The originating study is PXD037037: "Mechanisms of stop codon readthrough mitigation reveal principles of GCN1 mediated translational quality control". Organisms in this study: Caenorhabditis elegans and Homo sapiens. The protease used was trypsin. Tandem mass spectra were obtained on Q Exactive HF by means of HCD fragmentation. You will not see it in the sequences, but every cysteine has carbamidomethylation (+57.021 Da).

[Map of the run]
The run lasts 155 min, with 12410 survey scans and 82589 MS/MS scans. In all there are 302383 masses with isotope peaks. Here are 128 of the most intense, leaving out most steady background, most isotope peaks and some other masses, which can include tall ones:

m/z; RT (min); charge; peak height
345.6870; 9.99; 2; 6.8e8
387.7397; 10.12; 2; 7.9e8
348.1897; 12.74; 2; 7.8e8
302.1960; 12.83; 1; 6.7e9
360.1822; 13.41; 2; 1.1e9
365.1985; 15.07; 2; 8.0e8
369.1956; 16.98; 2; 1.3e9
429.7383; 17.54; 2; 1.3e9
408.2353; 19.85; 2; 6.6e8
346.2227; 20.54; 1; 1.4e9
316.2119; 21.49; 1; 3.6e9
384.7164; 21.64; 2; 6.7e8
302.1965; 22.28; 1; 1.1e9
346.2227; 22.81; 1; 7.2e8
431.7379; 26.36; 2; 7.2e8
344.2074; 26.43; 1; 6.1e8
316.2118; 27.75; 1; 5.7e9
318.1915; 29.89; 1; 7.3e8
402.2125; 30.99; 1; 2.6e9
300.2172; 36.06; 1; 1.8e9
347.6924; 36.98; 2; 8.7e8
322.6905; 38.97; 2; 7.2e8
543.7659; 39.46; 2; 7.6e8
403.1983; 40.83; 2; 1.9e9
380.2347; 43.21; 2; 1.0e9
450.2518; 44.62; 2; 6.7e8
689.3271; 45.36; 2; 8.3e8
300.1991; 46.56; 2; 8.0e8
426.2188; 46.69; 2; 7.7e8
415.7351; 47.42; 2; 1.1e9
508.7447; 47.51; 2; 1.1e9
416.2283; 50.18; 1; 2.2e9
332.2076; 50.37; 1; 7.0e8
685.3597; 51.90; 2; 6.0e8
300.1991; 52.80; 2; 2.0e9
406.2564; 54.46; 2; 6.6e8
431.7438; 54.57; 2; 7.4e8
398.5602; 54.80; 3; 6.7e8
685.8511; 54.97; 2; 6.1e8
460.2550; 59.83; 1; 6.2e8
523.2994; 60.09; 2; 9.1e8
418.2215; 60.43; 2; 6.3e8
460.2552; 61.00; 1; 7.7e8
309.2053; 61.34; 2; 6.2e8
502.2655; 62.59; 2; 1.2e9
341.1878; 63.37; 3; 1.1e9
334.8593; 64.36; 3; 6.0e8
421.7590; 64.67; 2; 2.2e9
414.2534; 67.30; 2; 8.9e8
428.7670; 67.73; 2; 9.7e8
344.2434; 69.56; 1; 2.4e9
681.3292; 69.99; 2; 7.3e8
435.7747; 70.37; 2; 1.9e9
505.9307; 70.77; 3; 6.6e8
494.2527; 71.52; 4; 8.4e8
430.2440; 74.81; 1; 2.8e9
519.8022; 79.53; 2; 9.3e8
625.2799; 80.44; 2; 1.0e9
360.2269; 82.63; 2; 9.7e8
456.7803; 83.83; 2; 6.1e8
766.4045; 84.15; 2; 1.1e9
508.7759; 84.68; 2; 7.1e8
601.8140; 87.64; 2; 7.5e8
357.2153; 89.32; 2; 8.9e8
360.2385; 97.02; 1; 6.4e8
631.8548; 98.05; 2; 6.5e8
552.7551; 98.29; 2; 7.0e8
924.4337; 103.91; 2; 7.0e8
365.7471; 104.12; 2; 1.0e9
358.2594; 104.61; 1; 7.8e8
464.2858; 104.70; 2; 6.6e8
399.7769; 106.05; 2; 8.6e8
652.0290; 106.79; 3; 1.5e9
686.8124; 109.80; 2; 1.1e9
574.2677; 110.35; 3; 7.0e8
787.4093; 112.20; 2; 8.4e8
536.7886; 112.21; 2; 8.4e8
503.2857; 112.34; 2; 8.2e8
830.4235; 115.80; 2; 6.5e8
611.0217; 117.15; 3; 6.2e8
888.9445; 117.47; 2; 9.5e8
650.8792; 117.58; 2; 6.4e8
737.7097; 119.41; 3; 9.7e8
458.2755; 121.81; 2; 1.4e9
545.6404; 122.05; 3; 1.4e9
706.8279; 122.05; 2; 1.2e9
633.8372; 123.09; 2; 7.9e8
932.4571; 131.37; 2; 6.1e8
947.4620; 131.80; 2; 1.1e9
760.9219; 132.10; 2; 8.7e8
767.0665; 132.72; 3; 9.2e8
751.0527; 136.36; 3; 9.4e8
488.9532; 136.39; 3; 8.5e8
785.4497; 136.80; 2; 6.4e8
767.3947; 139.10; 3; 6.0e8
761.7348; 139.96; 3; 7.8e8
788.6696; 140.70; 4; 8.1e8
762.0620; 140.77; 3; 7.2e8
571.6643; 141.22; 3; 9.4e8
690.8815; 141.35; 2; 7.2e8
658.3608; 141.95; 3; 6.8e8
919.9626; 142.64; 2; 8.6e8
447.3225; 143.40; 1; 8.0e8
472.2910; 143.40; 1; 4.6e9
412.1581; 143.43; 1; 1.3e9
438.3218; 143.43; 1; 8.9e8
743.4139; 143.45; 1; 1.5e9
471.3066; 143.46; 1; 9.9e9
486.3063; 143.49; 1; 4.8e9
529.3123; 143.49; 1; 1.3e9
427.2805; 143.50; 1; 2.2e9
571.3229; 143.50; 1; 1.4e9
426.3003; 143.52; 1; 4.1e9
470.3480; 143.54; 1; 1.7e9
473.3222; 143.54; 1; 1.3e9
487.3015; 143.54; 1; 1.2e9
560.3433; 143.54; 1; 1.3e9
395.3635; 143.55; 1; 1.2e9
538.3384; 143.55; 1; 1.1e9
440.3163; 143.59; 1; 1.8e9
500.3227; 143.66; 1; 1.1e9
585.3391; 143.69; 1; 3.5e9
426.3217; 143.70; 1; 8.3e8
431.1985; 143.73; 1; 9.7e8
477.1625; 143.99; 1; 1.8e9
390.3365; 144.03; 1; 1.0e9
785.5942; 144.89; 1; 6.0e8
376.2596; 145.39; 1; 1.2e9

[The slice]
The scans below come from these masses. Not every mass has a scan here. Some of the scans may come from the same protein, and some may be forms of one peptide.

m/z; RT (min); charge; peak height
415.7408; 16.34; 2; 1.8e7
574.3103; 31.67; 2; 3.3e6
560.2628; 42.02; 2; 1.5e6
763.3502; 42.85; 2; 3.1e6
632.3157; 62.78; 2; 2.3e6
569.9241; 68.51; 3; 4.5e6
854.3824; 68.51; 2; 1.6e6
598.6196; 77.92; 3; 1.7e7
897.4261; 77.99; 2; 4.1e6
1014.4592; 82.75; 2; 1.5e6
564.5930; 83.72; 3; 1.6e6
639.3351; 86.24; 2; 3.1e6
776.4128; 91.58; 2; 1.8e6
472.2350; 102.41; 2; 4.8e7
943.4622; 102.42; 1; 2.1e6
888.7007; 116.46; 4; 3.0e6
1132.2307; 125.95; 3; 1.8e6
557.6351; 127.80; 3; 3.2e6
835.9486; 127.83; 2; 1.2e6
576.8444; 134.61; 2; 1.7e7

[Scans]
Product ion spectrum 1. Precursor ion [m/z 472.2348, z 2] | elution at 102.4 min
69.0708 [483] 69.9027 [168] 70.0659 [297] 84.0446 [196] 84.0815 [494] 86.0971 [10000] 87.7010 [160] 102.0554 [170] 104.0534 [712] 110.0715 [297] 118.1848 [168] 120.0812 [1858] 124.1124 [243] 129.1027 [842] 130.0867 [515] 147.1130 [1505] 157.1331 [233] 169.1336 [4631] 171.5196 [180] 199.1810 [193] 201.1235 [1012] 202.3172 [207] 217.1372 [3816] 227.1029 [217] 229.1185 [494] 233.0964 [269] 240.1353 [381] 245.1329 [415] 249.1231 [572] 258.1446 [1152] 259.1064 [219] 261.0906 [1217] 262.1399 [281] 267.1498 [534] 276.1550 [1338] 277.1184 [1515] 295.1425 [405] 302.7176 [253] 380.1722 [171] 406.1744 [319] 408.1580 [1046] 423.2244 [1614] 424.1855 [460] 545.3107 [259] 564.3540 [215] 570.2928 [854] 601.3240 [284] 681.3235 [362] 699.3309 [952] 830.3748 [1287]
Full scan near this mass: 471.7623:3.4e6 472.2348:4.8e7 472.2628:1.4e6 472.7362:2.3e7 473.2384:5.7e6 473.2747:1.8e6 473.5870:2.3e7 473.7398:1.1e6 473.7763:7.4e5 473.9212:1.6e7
Suggested sequence: IMEFFEK 0.99
Protein: V-type proton ATPase subunit E (vha-8, Q95X44)
Peak annotations:
* 147.1130 = y1
* 276.1550 = y2
* 423.2244 = y3
* 570.2928 = y4
* 699.3309 = y5
* 830.3748 = y6
* 245.1329 = b2
* 129.1027 = y1-H2O
* 130.0867 = y1-NH3
* 258.1446 = y2-H2O
* 681.3235 = y5-H2O
* 217.1372 = a2
* 233.0964 = int. ME-CO
* 249.1231 = int. EF-CO
* 259.1064 = int. EF-H2O
* 261.0906 = int. ME
* 267.1498 = int. FF-CO
* 277.1184 = int. EF
* 295.1425 = int. FF
* 406.1744 = int. EFF-H2O
* 408.1580 = int. MEF
* 424.1855 = int. EFF
* 84.0446 = imm(E-H2O)
* 84.0815 = imm(K-NH3)
* 86.0971 = imm(L/I)
* 102.0554 = imm(E)
* 104.0534 = imm(M)
* 120.0812 = imm(F)

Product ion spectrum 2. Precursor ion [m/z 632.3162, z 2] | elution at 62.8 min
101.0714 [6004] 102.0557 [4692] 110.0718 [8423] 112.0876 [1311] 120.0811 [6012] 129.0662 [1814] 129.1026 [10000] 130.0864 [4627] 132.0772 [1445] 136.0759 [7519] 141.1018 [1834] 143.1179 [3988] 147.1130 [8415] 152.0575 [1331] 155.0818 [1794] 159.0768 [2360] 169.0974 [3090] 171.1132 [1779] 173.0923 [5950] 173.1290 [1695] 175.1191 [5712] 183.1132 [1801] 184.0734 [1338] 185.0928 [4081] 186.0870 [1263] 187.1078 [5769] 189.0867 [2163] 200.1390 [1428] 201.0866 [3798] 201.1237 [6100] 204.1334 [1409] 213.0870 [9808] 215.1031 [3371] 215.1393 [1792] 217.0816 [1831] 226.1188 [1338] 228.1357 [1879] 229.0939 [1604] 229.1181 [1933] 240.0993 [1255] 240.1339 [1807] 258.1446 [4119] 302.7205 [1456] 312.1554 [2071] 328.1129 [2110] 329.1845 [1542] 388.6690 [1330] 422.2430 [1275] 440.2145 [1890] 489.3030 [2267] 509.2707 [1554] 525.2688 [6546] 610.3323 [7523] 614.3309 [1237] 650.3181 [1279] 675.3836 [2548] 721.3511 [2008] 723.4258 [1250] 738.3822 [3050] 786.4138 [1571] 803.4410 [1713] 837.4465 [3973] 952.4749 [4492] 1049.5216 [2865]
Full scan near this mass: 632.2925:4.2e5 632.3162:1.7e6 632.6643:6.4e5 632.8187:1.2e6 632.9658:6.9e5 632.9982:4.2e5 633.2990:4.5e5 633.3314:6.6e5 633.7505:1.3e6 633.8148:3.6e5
Suggested sequence: VDPDVQTSFQK 0.99
Protein: Actin-depolymerizing factor 1, isoforms a/b (F53E2.2, Q07750)
Peak annotations:
* 147.1130 = y1
* 422.2430 = y3
* 509.2707 = y4
* 738.3822 = y6
* 837.4465 = y7
* 952.4749 = y8
* 1049.5216 = y9
* 525.2688 = y9++
* 215.1031 = b2
* 312.1554 = b3
* 129.1026 = y1-H2O
* 130.0864 = y1-NH3
* 258.1446 = y2-NH3
* 721.3511 = y6-NH3
* 187.1078 = a2
* 328.1129 = int. DPD
* 329.1845 = int. VQT
* 440.2145 = int. PDVQ
* 101.0714 = imm(Q)
* 120.0811 = imm(F)

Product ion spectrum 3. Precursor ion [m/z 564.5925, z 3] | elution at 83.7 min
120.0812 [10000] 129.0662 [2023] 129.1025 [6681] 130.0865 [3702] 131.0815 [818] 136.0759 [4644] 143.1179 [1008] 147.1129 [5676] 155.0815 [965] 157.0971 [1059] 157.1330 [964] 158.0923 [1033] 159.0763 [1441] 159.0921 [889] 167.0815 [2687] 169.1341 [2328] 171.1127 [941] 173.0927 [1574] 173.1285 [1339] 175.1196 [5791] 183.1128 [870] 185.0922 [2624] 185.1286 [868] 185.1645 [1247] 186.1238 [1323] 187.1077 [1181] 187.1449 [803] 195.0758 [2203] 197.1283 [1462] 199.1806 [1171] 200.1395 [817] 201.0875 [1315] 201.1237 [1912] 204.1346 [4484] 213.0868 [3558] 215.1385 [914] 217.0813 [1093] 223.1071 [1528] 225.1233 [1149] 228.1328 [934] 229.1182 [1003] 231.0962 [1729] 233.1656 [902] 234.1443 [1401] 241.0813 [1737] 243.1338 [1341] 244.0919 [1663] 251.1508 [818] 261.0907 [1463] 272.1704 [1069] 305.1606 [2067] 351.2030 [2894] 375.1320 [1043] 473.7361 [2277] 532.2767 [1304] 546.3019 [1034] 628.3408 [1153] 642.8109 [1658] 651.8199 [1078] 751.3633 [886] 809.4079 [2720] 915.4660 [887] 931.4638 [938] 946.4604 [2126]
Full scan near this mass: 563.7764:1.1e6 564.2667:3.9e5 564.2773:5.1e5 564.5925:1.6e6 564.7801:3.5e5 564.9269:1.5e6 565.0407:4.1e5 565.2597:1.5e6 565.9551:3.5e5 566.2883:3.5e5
Suggested sequence: EEMENIHSEEIFGK 0.90
Protein: ELKS/RAB6-interacting/CAST family member 2 (CELE_F20C5.6, G5EFF2)
Peak annotations:
* 147.1129 = y1
* 204.1346 = y2
* 351.2030 = y3
* 809.4079 = y7
* 946.4604 = y8
* 473.7361 = y8++
* 651.8199 = y11++
* 129.1025 = y1-H2O
* 130.0865 = y1-NH3
* 186.1238 = y2-H2O
* 187.1077 = y2-NH3
* 642.8109 = y11-H2O++
* 241.0813 = b2-H2O
* 231.0962 = a2
* 375.1320 = int. MEN
* 120.0812 = imm(F)

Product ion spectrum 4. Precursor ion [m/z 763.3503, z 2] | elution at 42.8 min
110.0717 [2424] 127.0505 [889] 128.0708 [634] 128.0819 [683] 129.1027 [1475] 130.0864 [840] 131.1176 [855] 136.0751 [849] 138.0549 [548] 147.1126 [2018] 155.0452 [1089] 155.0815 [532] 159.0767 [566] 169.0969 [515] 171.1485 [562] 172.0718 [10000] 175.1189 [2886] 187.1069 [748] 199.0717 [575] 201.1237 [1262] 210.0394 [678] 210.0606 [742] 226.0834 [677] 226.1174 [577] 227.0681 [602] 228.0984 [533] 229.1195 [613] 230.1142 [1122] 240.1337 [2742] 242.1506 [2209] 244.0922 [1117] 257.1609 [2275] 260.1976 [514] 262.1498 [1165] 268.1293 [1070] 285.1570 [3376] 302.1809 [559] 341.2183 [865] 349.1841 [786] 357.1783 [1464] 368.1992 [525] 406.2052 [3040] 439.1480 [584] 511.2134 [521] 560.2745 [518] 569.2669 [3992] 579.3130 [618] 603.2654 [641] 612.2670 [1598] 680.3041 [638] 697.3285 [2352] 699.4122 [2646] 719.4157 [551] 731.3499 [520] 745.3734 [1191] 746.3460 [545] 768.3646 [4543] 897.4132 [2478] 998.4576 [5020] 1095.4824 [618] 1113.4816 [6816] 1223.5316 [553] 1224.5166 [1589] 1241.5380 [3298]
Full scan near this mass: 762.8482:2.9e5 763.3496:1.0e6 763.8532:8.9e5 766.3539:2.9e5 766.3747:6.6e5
Suggested sequence: GNIQDTEAQYGSSR 0.99
Protein: Protein containing ALS2cr12 (ALS2CR12) signature (pals-33, O01622)
Peak annotations:
* 175.1189 = y1
* 262.1498 = y2
* 349.1841 = y3
* 406.2052 = y4
* 569.2669 = y5
* 697.3285 = y6
* 768.3646 = y7
* 897.4132 = y8
* 998.4576 = y9
* 1113.4816 = y10
* 1241.5380 = y11
* 172.0718 = b2
* 285.1570 = b3
* 680.3041 = y6-NH3
* 1095.4824 = y10-H2O
* 1223.5316 = y11-H2O
* 1224.5166 = y11-NH3
* 155.0452 = b2-NH3
* 268.1293 = b3-NH3
* 511.2134 = b5-NH3
* 612.2670 = b6-NH3
* 257.1609 = a3
* 242.1506 = int. IQ
* 244.0922 = int. QD
* 357.1783 = int. IQD
* 136.0751 = imm(Y)

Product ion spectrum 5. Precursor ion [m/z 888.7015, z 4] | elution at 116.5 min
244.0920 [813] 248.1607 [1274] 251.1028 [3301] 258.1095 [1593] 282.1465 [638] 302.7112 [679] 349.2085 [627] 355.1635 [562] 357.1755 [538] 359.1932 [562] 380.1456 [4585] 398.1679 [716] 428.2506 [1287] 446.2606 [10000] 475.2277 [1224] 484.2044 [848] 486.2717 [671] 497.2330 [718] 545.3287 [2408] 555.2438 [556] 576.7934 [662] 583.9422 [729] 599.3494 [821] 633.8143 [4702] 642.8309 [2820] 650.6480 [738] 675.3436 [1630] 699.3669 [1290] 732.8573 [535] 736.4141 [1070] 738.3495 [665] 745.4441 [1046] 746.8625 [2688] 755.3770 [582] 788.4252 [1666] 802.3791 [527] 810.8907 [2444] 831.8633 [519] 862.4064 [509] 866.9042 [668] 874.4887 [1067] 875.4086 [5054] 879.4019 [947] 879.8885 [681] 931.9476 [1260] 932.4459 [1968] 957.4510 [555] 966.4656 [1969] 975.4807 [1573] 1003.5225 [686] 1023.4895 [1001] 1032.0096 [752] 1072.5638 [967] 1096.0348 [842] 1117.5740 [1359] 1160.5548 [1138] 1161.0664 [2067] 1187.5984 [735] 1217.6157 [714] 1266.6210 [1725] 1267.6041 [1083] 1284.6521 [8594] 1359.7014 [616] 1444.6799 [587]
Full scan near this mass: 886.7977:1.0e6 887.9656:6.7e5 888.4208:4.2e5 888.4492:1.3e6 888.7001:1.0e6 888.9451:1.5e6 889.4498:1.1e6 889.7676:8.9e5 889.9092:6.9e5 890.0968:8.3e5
Suggested sequence: RVTELHNTSNNPEQEISLQELNEETVVPTTK with an M+2 precursor 0.99
Protein: Uncharacterized oxidoreductase dhs-5 (dhs-5, Q10130)
Peak annotations:
* 248.1607 = y2
* 349.2085 = y3
* 446.2606 = y4
* 545.3287 = y5
* 745.4441 = y7
* 874.4887 = y8
* 1003.5225 = y9
* 1117.5740 = y10
* 1359.7014 = y12
* 486.2717 = b4
* 599.3494 = b5
* 736.4141 = b6
* 576.7934 = b10++
* 1266.6210 = b11
* 633.8143 = b11++
* 746.8625 = b13++
* 810.8907 = b14++
* 875.4086 = b15++
* 583.9422 = b15+++
* 931.9476 = b16++
* 975.4807 = b17++
* 650.6480 = b17+++
* 1032.0096 = b18++
* 1096.0348 = b19++
* 1160.5548 = b20++
* 428.2506 = y4-H2O
* 738.3495 = b13-NH3++
* 802.3791 = b14-NH3++
* 866.9042 = b15-NH3++
* 966.4656 = b17-H2O++
* 1023.4895 = b18-NH3++
* 1444.6799 = b25-H2O++
* 244.0920 = int. NE
* 258.1095 = int. EQ
* 355.1635 = int. PEQ
* 357.1755 = int. ELN
* 484.2044 = int. PEQE
* 932.4459 = b16++ isotope
* 1161.0664 = b20++ isotope

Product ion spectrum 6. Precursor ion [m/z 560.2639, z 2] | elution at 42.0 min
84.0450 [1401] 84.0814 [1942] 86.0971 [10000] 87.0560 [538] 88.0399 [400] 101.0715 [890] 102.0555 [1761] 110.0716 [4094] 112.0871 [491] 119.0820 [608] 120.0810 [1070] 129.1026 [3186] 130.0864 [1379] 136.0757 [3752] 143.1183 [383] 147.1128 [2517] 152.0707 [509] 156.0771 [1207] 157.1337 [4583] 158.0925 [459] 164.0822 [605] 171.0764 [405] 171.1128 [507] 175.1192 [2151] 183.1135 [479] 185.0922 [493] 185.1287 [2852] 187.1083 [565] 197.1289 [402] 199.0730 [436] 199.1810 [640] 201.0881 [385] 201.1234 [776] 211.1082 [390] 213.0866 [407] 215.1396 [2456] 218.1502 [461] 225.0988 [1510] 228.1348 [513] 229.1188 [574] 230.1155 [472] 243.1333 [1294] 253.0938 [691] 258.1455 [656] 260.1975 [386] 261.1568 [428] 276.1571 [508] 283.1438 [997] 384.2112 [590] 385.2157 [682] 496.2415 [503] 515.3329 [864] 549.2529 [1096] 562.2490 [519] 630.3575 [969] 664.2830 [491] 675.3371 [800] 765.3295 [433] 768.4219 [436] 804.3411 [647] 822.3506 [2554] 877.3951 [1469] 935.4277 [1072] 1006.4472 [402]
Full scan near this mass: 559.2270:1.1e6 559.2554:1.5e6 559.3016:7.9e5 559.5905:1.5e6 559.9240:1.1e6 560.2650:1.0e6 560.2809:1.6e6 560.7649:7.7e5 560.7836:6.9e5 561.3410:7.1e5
Suggested sequence: LESDLEEER 0.99
Protein: ELKS/RAB6-interacting/CAST family member 2 (CELE_F20C5.6, G5EFF2)
Peak annotations:
* 175.1192 = y1
* 562.2490 = y4
* 675.3371 = y5
* 877.3951 = y7
* 1006.4472 = y8
* 243.1333 = b2
* 158.0925 = y1-NH3
* 215.1396 = a2
* 84.0450 = imm(E-H2O)
* 86.0971 = imm(L/I)
* 88.0399 = imm(D)
* 102.0555 = imm(E)
* 112.0871 = imm(R-NH3)

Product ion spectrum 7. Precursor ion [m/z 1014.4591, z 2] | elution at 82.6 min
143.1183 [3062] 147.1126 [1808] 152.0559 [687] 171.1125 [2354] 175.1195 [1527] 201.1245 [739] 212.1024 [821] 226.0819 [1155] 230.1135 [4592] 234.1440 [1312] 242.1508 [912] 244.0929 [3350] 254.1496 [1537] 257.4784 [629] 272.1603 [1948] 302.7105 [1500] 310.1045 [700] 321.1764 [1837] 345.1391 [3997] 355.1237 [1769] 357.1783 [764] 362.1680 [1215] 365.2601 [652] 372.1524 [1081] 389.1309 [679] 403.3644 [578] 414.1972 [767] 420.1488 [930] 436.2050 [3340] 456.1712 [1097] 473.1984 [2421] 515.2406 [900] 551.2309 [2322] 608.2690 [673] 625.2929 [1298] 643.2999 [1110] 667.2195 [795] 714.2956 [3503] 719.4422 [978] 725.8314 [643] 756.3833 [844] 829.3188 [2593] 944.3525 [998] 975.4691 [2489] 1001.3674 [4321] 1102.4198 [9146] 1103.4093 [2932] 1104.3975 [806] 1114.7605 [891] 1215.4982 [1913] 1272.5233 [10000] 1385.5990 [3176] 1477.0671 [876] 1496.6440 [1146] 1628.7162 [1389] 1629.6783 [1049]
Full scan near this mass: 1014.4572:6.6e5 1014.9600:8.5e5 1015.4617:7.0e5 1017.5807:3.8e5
Suggested sequence: AVTQDQLGITGDDYDDSSK 0.99
Protein: Actin-depolymerizing factor 1, isoforms a/b (F53E2.2, Q07750)
Peak annotations:
* 147.1126 = y1
* 234.1440 = y2
* 321.1764 = y3
* 436.2050 = y4
* 551.2309 = y5
* 714.2956 = y6
* 829.3188 = y7
* 944.3525 = y8
* 1001.3674 = y9
* 1102.4198 = y10
* 1215.4982 = y11
* 1272.5233 = y12
* 1385.5990 = y13
* 171.1125 = b2
* 272.1603 = b3
* 515.2406 = b5
* 643.2999 = b6
* 756.3833 = b7
* 1496.6440 = y14-NH3
* 254.1496 = b3-H2O
* 625.2929 = b6-H2O
* 143.1183 = a2
* 201.1245 = int. VT
* 212.1024 = int. TQ-H2O
* 230.1135 = int. TQ
* 242.1508 = int. QL
* 244.0929 = int. QD
* 345.1391 = int. TQD
* 357.1783 = int. DQL
* 372.1524 = int. QDQ
* 389.1309 = int. TGDD
* 414.1972 = int. DQLG
* 473.1984 = int. TQDQ

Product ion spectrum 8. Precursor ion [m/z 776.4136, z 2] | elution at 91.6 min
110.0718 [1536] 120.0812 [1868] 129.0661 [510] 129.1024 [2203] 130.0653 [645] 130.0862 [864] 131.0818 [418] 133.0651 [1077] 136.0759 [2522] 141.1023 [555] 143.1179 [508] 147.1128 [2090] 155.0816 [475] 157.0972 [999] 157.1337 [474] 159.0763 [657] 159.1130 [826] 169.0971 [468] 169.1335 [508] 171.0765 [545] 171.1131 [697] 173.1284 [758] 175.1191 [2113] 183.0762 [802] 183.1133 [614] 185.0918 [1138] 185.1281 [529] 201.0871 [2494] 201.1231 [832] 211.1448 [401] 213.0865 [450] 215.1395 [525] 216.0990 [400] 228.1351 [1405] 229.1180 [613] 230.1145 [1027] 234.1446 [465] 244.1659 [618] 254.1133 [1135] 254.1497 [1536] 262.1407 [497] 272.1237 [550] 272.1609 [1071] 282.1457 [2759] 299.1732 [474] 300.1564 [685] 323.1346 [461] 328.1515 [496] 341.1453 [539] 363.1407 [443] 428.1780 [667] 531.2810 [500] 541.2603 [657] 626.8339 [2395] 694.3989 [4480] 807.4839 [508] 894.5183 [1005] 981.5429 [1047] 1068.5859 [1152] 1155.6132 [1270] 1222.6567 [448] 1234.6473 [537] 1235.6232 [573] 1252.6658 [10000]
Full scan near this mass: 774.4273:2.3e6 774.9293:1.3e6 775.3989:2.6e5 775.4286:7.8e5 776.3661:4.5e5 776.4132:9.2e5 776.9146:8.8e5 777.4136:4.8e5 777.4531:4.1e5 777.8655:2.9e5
Suggested sequence: [Acetyl]-ASVPSSSSLPVSHVR 0.99
Protein: Mitogen-activated protein kinase pmk-3 (pmk-3, O44514)
Peak annotations:
* 175.1191 = y1
* 694.3989 = y6
* 807.4839 = y7
* 894.5183 = y8
* 981.5429 = y9
* 1068.5859 = y10
* 1155.6132 = y11
* 1252.6658 = y12
* 626.8339 = y12++
* 201.0871 = b2
* 300.1564 = b3
* 1234.6473 = y12-H2O
* 183.0762 = b2-H2O
* 282.1457 = b3-H2O
* 272.1609 = a3
* 157.0972 = int. PS-CO
* 173.1284 = int. SL-CO
* 183.1133 = int. SL-H2O
* 185.0918 = int. PS
* 201.1231 = int. SL
* 211.1448 = int. LP
* 254.1133 = int. PSS-H2O
* 272.1237 = int. PSS
* 110.0718 = imm(H)

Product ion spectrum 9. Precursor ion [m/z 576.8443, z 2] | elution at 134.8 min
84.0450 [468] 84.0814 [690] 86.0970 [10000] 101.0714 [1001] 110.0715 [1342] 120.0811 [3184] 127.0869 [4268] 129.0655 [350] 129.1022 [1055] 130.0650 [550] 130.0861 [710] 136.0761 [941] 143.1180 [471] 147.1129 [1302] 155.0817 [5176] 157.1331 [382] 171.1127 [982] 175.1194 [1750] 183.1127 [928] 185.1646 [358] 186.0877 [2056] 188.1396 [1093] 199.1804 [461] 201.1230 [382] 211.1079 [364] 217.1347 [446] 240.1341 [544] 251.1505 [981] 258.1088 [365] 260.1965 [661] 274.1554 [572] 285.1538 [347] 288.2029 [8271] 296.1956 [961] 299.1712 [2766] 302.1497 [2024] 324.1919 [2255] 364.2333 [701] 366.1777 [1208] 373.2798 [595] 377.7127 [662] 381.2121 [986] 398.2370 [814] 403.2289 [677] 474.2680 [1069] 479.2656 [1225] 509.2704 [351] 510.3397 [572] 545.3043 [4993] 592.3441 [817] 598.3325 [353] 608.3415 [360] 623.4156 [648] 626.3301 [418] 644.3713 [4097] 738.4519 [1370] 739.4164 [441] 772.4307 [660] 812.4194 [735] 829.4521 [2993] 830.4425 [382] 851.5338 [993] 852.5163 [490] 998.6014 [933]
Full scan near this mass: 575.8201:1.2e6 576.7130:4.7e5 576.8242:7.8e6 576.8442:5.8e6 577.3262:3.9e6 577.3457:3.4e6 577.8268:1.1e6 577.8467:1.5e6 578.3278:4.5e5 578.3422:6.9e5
Suggested sequence: none found

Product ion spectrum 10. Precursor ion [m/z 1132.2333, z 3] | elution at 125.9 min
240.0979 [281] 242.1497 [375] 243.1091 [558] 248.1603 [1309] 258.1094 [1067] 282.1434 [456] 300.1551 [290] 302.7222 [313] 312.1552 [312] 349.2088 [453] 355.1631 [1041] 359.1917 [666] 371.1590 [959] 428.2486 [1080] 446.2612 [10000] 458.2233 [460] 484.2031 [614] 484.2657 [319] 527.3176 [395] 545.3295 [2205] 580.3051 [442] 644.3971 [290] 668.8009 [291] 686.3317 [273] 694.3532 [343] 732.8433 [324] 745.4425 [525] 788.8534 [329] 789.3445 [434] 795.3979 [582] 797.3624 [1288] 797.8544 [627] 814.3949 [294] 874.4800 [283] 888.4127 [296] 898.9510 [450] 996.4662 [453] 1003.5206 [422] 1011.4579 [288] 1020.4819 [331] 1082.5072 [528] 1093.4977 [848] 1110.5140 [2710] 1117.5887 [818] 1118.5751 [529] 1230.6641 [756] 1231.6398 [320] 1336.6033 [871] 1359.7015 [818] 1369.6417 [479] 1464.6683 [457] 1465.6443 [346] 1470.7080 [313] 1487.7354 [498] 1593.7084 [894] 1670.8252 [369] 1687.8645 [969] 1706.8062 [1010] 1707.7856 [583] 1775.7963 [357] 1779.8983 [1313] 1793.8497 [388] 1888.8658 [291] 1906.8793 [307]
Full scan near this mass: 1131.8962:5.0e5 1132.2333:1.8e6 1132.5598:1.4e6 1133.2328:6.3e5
Suggested sequence: VTELHNTSNNPEQEISLQELNEETVVPTTK with an M+1 precursor 0.99
Protein: Uncharacterized oxidoreductase dhs-5 (dhs-5, Q10130)
Peak annotations:
* 248.1603 = y2
* 349.2088 = y3
* 446.2612 = y4
* 545.3295 = y5
* 644.3971 = y6
* 745.4425 = y7
* 874.4800 = y8
* 1003.5206 = y9
* 1117.5887 = y10
* 1230.6641 = y11
* 1359.7015 = y12
* 1487.7354 = y13
* 1687.8645 = y15
* 580.3051 = b5
* 694.3532 = b6
* 795.3979 = b7
* 996.4662 = b9
* 1110.5140 = b10
* 1336.6033 = b12
* 668.8009 = b12++
* 1464.6683 = b13
* 732.8433 = b13++
* 1593.7084 = b14
* 797.3624 = b14++
* 1706.8062 = b15
* 1793.8497 = b16
* 1906.8793 = b17
* 1082.5072 = b19++
* 428.2486 = y4-H2O
* 527.3176 = y5-H2O
* 1470.7080 = y13-NH3
* 1670.8252 = y15-NH3
* 312.1552 = b3-H2O
* 1093.4977 = b10-NH3
* 788.8534 = b14-NH3++
* 1775.7963 = b16-H2O
* 888.4127 = b16-H2O++
* 1888.8658 = b17-H2O
* 240.0979 = int. EQ-H2O
* 242.1497 = int. LQ
* 258.1094 = int. EQ
* 282.1434 = int. PTT-H2O
* 300.1551 = int. PTT
* 355.1631 = int. PEQ
* 458.2233 = int. QEIS
* 484.2031 = int. PEQE

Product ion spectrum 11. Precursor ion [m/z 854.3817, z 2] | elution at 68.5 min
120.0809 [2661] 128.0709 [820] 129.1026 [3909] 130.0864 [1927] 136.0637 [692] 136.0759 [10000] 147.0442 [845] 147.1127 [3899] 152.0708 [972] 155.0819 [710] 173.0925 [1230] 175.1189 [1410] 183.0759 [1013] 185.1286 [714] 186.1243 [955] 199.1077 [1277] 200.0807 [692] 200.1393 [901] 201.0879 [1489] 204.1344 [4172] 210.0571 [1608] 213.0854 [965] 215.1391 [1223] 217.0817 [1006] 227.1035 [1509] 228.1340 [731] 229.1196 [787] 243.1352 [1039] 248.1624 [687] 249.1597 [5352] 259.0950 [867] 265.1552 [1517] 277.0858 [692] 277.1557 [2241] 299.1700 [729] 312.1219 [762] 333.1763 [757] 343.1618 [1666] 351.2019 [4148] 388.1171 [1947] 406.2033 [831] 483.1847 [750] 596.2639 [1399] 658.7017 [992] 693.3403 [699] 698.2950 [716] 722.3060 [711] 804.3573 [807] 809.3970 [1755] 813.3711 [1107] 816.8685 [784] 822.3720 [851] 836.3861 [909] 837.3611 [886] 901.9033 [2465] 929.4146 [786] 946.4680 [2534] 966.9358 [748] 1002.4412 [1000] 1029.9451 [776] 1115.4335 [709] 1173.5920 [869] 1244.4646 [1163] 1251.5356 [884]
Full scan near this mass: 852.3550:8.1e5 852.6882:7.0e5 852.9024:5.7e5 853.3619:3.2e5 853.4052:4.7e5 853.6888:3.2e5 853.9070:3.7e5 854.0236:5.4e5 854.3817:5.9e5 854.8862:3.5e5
Relative to scan 3, this peptide measures about 15.99 Da heavier. The peaks in common include that scan's y1, y2, y3, y7 and y8.
Suggested sequence: EEM[Oxidation]ENIHSEEIFGK 0.99
Protein: ELKS/RAB6-interacting/CAST family member 2 (CELE_F20C5.6, G5EFF2)
Peak annotations:
* 147.1127 = y1
* 204.1344 = y2
* 351.2019 = y3
* 809.3970 = y7
* 946.4680 = y8
* 1173.5920 = y10
* 259.0950 = b2
* 1115.4335 = b9
* 1244.4646 = b10
* 129.1026 = y1-H2O
* 130.0864 = y1-NH3
* 186.1243 = y2-H2O
* 388.1171 = b3-H2O
* 698.2950 = b6-CH4SO
* 483.1847 = int. HSEE
* 120.0809 = imm(F)

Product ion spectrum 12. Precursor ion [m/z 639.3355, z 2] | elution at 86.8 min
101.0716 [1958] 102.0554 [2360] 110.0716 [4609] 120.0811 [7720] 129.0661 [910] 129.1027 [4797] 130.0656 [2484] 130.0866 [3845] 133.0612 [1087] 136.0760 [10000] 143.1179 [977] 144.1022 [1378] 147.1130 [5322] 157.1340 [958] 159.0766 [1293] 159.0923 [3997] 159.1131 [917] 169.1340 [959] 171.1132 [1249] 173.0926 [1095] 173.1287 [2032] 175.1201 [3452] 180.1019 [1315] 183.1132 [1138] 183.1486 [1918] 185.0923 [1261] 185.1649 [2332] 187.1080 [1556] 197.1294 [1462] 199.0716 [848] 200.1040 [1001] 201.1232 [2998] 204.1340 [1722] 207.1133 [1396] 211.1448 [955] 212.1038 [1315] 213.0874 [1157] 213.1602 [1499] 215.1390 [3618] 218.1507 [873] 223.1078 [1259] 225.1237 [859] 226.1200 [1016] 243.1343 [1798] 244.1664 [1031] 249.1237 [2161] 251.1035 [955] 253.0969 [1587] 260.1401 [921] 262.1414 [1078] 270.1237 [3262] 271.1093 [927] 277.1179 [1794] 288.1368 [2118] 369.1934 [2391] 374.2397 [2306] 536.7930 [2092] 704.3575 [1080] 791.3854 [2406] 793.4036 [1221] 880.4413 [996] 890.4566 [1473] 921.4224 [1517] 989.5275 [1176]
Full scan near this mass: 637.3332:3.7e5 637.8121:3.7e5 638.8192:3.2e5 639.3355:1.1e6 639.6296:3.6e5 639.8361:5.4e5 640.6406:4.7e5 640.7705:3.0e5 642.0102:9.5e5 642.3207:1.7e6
Suggested sequence: WTVVSGGTDGIGK with an M+1 precursor 0.99
Protein: Uncharacterized oxidoreductase dhs-5 (dhs-5, Q10130)
Peak annotations:
* 147.1130 = y1
* 204.1340 = y2
* 374.2397 = y4
* 704.3575 = y8
* 791.3854 = y9
* 890.4566 = y10
* 989.5275 = y11
* 288.1368 = b2
* 129.1027 = y1-H2O
* 130.0866 = y1-NH3
* 187.1080 = y2-NH3
* 270.1237 = b2-H2O
* 369.1934 = b3-H2O
* 260.1401 = a2
* 159.0923 = imm(W)

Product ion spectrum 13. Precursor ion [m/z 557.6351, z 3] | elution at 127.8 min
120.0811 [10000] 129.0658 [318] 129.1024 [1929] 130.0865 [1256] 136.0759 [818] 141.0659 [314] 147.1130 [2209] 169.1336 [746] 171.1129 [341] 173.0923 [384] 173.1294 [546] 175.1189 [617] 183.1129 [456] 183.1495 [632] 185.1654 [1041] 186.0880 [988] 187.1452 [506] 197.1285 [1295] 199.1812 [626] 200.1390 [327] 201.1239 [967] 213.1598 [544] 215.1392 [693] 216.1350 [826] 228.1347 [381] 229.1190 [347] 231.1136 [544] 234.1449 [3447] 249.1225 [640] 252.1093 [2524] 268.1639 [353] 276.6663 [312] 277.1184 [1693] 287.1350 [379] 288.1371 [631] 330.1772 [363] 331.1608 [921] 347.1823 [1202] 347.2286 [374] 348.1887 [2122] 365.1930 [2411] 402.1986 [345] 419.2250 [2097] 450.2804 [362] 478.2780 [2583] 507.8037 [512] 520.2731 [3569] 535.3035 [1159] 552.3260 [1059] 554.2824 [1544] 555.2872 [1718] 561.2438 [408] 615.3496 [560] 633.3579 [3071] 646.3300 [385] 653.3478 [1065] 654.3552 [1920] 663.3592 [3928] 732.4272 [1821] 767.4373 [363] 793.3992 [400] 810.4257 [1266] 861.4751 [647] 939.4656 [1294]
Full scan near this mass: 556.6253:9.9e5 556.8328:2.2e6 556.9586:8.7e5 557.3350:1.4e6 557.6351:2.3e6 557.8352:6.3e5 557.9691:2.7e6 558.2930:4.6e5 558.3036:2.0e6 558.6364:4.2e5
Suggested sequence: HNLLGQFEVLTANSK 0.99
Protein: ELKS/RAB6-interacting/CAST family member 2 (CELE_F20C5.6, G5EFF2)
Peak annotations:
* 147.1130 = y1
* 234.1449 = y2
* 348.1887 = y3
* 419.2250 = y4
* 520.2731 = y5
* 633.3579 = y6
* 732.4272 = y7
* 861.4751 = y8
* 252.1093 = b2
* 365.1930 = b3
* 478.2780 = b4
* 535.3035 = b5
* 663.3592 = b6
* 810.4257 = b7
* 939.4656 = b8
* 129.1024 = y1-H2O
* 130.0865 = y1-NH3
* 216.1350 = y2-H2O
* 330.1772 = y3-H2O
* 331.1608 = y3-NH3
* 402.1986 = y4-NH3
* 615.3496 = y6-H2O
* 347.1823 = b3-H2O
* 646.3300 = b6-NH3
* 793.3992 = b7-NH3
* 653.3478 = b12-H2O++
* 450.2804 = a4
* 171.1129 = int. LG
* 173.0923 = int. TA
* 185.1654 = int. VL-CO
* 186.0880 = int. GQ
* 187.1452 = int. LT-CO
* 197.1285 = int. LT-H2O
* 200.1390 = int. NL-CO
* 201.1239 = int. EV-CO
* 213.1598 = int. VL
* 215.1392 = int. LT
* 228.1347 = int. NL
* 229.1190 = int. EV
* 249.1225 = int. FE-CO
* 277.1184 = int. FE
* 287.1350 = int. TAN
* 120.0811 = imm(F)

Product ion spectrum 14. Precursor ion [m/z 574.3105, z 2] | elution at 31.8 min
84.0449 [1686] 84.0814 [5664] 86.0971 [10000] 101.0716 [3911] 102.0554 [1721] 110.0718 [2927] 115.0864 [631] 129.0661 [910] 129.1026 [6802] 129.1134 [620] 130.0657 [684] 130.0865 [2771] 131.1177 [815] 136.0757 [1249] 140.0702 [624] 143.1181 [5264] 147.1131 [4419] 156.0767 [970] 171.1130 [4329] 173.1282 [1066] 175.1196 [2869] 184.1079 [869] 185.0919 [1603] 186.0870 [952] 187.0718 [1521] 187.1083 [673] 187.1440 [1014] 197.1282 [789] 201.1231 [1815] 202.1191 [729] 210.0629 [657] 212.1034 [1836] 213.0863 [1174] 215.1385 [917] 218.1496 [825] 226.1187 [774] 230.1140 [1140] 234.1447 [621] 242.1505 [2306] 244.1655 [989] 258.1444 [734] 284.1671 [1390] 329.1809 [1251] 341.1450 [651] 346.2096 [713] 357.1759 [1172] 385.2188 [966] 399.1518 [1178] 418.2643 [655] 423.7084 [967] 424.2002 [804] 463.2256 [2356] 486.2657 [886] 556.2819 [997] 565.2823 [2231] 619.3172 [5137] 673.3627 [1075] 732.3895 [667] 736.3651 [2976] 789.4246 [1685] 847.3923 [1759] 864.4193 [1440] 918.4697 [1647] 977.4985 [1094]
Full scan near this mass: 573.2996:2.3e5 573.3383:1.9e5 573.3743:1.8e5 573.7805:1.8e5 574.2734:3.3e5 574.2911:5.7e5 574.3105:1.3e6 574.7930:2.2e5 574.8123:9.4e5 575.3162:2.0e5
Suggested sequence: AVIQSYTTHK 0.99
Protein: Mitogen-activated protein kinase pmk-3 (pmk-3, O44514)
Peak annotations:
* 147.1131 = y1
* 284.1671 = y2
* 385.2188 = y3
* 486.2657 = y4
* 736.3651 = y6
* 864.4193 = y7
* 977.4985 = y8
* 171.1130 = b2
* 129.1026 = y1-H2O
* 130.0865 = y1-NH3
* 847.3923 = y7-NH3
* 423.7084 = y7-H2O++
* 424.2002 = y7-NH3++
* 143.1181 = a2
* 329.1809 = int. IQS
* 84.0449 = imm(Q-NH3)
* 84.0814 = imm(K-NH3)
* 86.0971 = imm(L/I)
* 101.0716 = imm(Q)
* 110.0718 = imm(H)
* 136.0757 = imm(Y)

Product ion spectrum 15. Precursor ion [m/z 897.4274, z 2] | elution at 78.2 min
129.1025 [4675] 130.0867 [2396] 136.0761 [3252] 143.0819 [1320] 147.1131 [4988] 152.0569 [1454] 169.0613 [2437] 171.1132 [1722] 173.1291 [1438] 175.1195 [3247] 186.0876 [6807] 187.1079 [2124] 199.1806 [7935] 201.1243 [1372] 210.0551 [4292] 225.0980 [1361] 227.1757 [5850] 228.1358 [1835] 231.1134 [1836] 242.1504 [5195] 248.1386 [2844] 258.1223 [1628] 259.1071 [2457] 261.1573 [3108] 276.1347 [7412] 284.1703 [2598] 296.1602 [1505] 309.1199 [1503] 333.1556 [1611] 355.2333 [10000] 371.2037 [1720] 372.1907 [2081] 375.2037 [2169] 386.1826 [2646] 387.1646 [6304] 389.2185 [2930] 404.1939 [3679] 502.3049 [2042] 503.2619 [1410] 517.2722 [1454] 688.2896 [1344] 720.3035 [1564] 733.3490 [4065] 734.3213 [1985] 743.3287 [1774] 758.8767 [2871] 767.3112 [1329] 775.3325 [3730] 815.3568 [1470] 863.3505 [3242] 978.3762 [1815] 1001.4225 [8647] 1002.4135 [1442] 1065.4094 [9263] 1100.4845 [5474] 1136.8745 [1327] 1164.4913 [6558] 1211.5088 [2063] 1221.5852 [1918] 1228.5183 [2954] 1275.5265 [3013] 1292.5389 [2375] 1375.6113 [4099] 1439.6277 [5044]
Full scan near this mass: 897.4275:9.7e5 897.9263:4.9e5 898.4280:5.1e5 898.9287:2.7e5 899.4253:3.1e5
Suggested sequence: ILQFQVSDESEM[Oxidation]SHK 0.99
Protein: Actin-depolymerizing factor 1, isoforms a/b (F53E2.2, Q07750)
Peak annotations:
* 147.1131 = y1
* 284.1703 = y2
* 371.2037 = y3
* 734.3213 = y6
* 863.3505 = y7
* 978.3762 = y8
* 1065.4094 = y9
* 1164.4913 = y10
* 1292.5389 = y11
* 1439.6277 = y12
* 720.3035 = y12++
* 227.1757 = b2
* 355.2333 = b3
* 502.3049 = b4
* 129.1025 = y1-H2O
* 130.0867 = y1-NH3
* 1001.4225 = y9-CH4SO
* 1100.4845 = y10-CH4SO
* 1275.5265 = y11-NH3
* 1375.6113 = y12-CH4SO
* 775.3325 = y13-H2O++
* 815.3568 = b14-H2O++
* 199.1806 = a2
* 375.2037 = int. FQV
* 389.2185 = int. LQF
* 404.1939 = int. QFQ
* 503.2619 = int. QFQV

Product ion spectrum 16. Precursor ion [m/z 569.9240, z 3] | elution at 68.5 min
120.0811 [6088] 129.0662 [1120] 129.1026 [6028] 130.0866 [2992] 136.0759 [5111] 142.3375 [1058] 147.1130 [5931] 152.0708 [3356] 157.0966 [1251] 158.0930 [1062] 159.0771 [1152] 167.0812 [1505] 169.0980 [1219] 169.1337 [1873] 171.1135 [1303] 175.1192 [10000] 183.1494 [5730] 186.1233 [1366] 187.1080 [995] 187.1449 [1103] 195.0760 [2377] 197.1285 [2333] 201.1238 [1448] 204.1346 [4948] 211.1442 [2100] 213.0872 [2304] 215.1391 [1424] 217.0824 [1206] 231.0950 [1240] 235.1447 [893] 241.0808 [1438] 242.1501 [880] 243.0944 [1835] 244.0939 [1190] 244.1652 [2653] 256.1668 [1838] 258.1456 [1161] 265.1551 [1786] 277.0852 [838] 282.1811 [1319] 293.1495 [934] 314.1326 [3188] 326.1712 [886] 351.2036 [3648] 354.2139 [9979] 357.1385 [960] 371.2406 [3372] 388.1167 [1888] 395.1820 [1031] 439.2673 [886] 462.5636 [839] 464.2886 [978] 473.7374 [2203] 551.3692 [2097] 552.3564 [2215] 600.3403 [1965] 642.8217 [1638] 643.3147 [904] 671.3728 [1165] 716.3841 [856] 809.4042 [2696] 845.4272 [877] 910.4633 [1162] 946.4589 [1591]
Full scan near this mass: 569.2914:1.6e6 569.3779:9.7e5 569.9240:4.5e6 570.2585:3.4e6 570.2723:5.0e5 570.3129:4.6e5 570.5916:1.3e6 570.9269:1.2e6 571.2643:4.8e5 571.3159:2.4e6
The same neutral mass as scan 11, in a different charge state and at about the same time. The peaks in common include that scan's y1, y2, y3, y7 and y8.
Suggested sequence: EEM[Oxidation]ENIHSEEIFGK 0.90
Protein: ELKS/RAB6-interacting/CAST family member 2 (CELE_F20C5.6, G5EFF2)
Peak annotations:
* 147.1130 = y1
* 204.1346 = y2
* 351.2036 = y3
* 464.2886 = y4
* 809.4042 = y7
* 946.4589 = y8
* 473.7374 = y8++
* 129.1026 = y1-H2O
* 130.0866 = y1-NH3
* 186.1233 = y2-H2O
* 187.1080 = y2-NH3
* 642.8217 = y11-H2O++
* 241.0808 = b2-H2O
* 388.1167 = b3-H2O
* 231.0950 = a2
* 120.0811 = imm(F)

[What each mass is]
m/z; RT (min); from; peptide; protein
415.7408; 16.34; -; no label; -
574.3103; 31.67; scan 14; AVIQSYTTHK; pmk-3
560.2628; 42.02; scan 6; LESDLEEER; ELKS/RAB6-interacting/CAST family member 2 (G5EFF2)
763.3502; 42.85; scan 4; GNIQDTEAQYGSSR; pals-33
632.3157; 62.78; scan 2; VDPDVQTSFQK; F53E2.2
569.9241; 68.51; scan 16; EEM[Oxidation]ENIHSEEIFGK; ELKS/RAB6-interacting/CAST family member 2 (G5EFF2)
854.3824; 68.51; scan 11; EEM[Oxidation]ENIHSEEIFGK; ELKS/RAB6-interacting/CAST family member 2 (G5EFF2)
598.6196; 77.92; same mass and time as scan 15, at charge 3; ILQFQVSDESEM[Oxidation]SHK; F53E2.2
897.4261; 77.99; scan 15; ILQFQVSDESEM[Oxidation]SHK; F53E2.2
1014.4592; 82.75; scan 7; AVTQDQLGITGDDYDDSSK; F53E2.2
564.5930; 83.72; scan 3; EEMENIHSEEIFGK; ELKS/RAB6-interacting/CAST family member 2 (G5EFF2)
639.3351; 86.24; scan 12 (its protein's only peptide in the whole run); WTVVSGGTDGIGK with an M+1 precursor; dhs-5 (rests on one peptide)
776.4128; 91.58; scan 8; [Acetyl]-ASVPSSSSLPVSHVR; pmk-3
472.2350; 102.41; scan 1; IMEFFEK; vha-8
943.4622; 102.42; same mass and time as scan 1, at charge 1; IMEFFEK; vha-8
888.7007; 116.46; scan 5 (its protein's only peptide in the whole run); RVTELHNTSNNPEQEISLQELNEETVVPTTK with an M+2 precursor; dhs-5 (rests on one peptide)
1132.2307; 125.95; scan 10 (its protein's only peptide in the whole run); VTELHNTSNNPEQEISLQELNEETVVPTTK with an M+1 precursor; dhs-5 (rests on one peptide)
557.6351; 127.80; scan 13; HNLLGQFEVLTANSK; ELKS/RAB6-interacting/CAST family member 2 (G5EFF2)
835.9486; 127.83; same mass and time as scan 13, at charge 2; HNLLGQFEVLTANSK; ELKS/RAB6-interacting/CAST family member 2 (G5EFF2)
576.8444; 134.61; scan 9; no label; -

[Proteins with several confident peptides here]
- Scans 2, 7 and 15: 3 peptides of Actin-depolymerizing factor 1, isoforms a/b (F53E2.2, Q07750). These scans cover residues 7-17, 42-60 and 138-152 of its 212 residues.
- Scans 3, 6, 11, 13 and 16: 3 peptides of ELKS/RAB6-interacting/CAST family member 2 (CELE_F20C5.6, G5EFF2). These scans cover residues 108-121, 174-182 and 234-248 of its 348 residues.
- Scans 5, 10 and 12: 3 peptides of Uncharacterized oxidoreductase dhs-5 (dhs-5, Q10130). These scans cover residues 90-102 and 338-368 of its 378 residues.
- Scans 8 and 14: 2 peptides of Mitogen-activated protein kinase pmk-3 (pmk-3, O44514). These scans cover residues 2-16 and 366-375 of its 474 residues.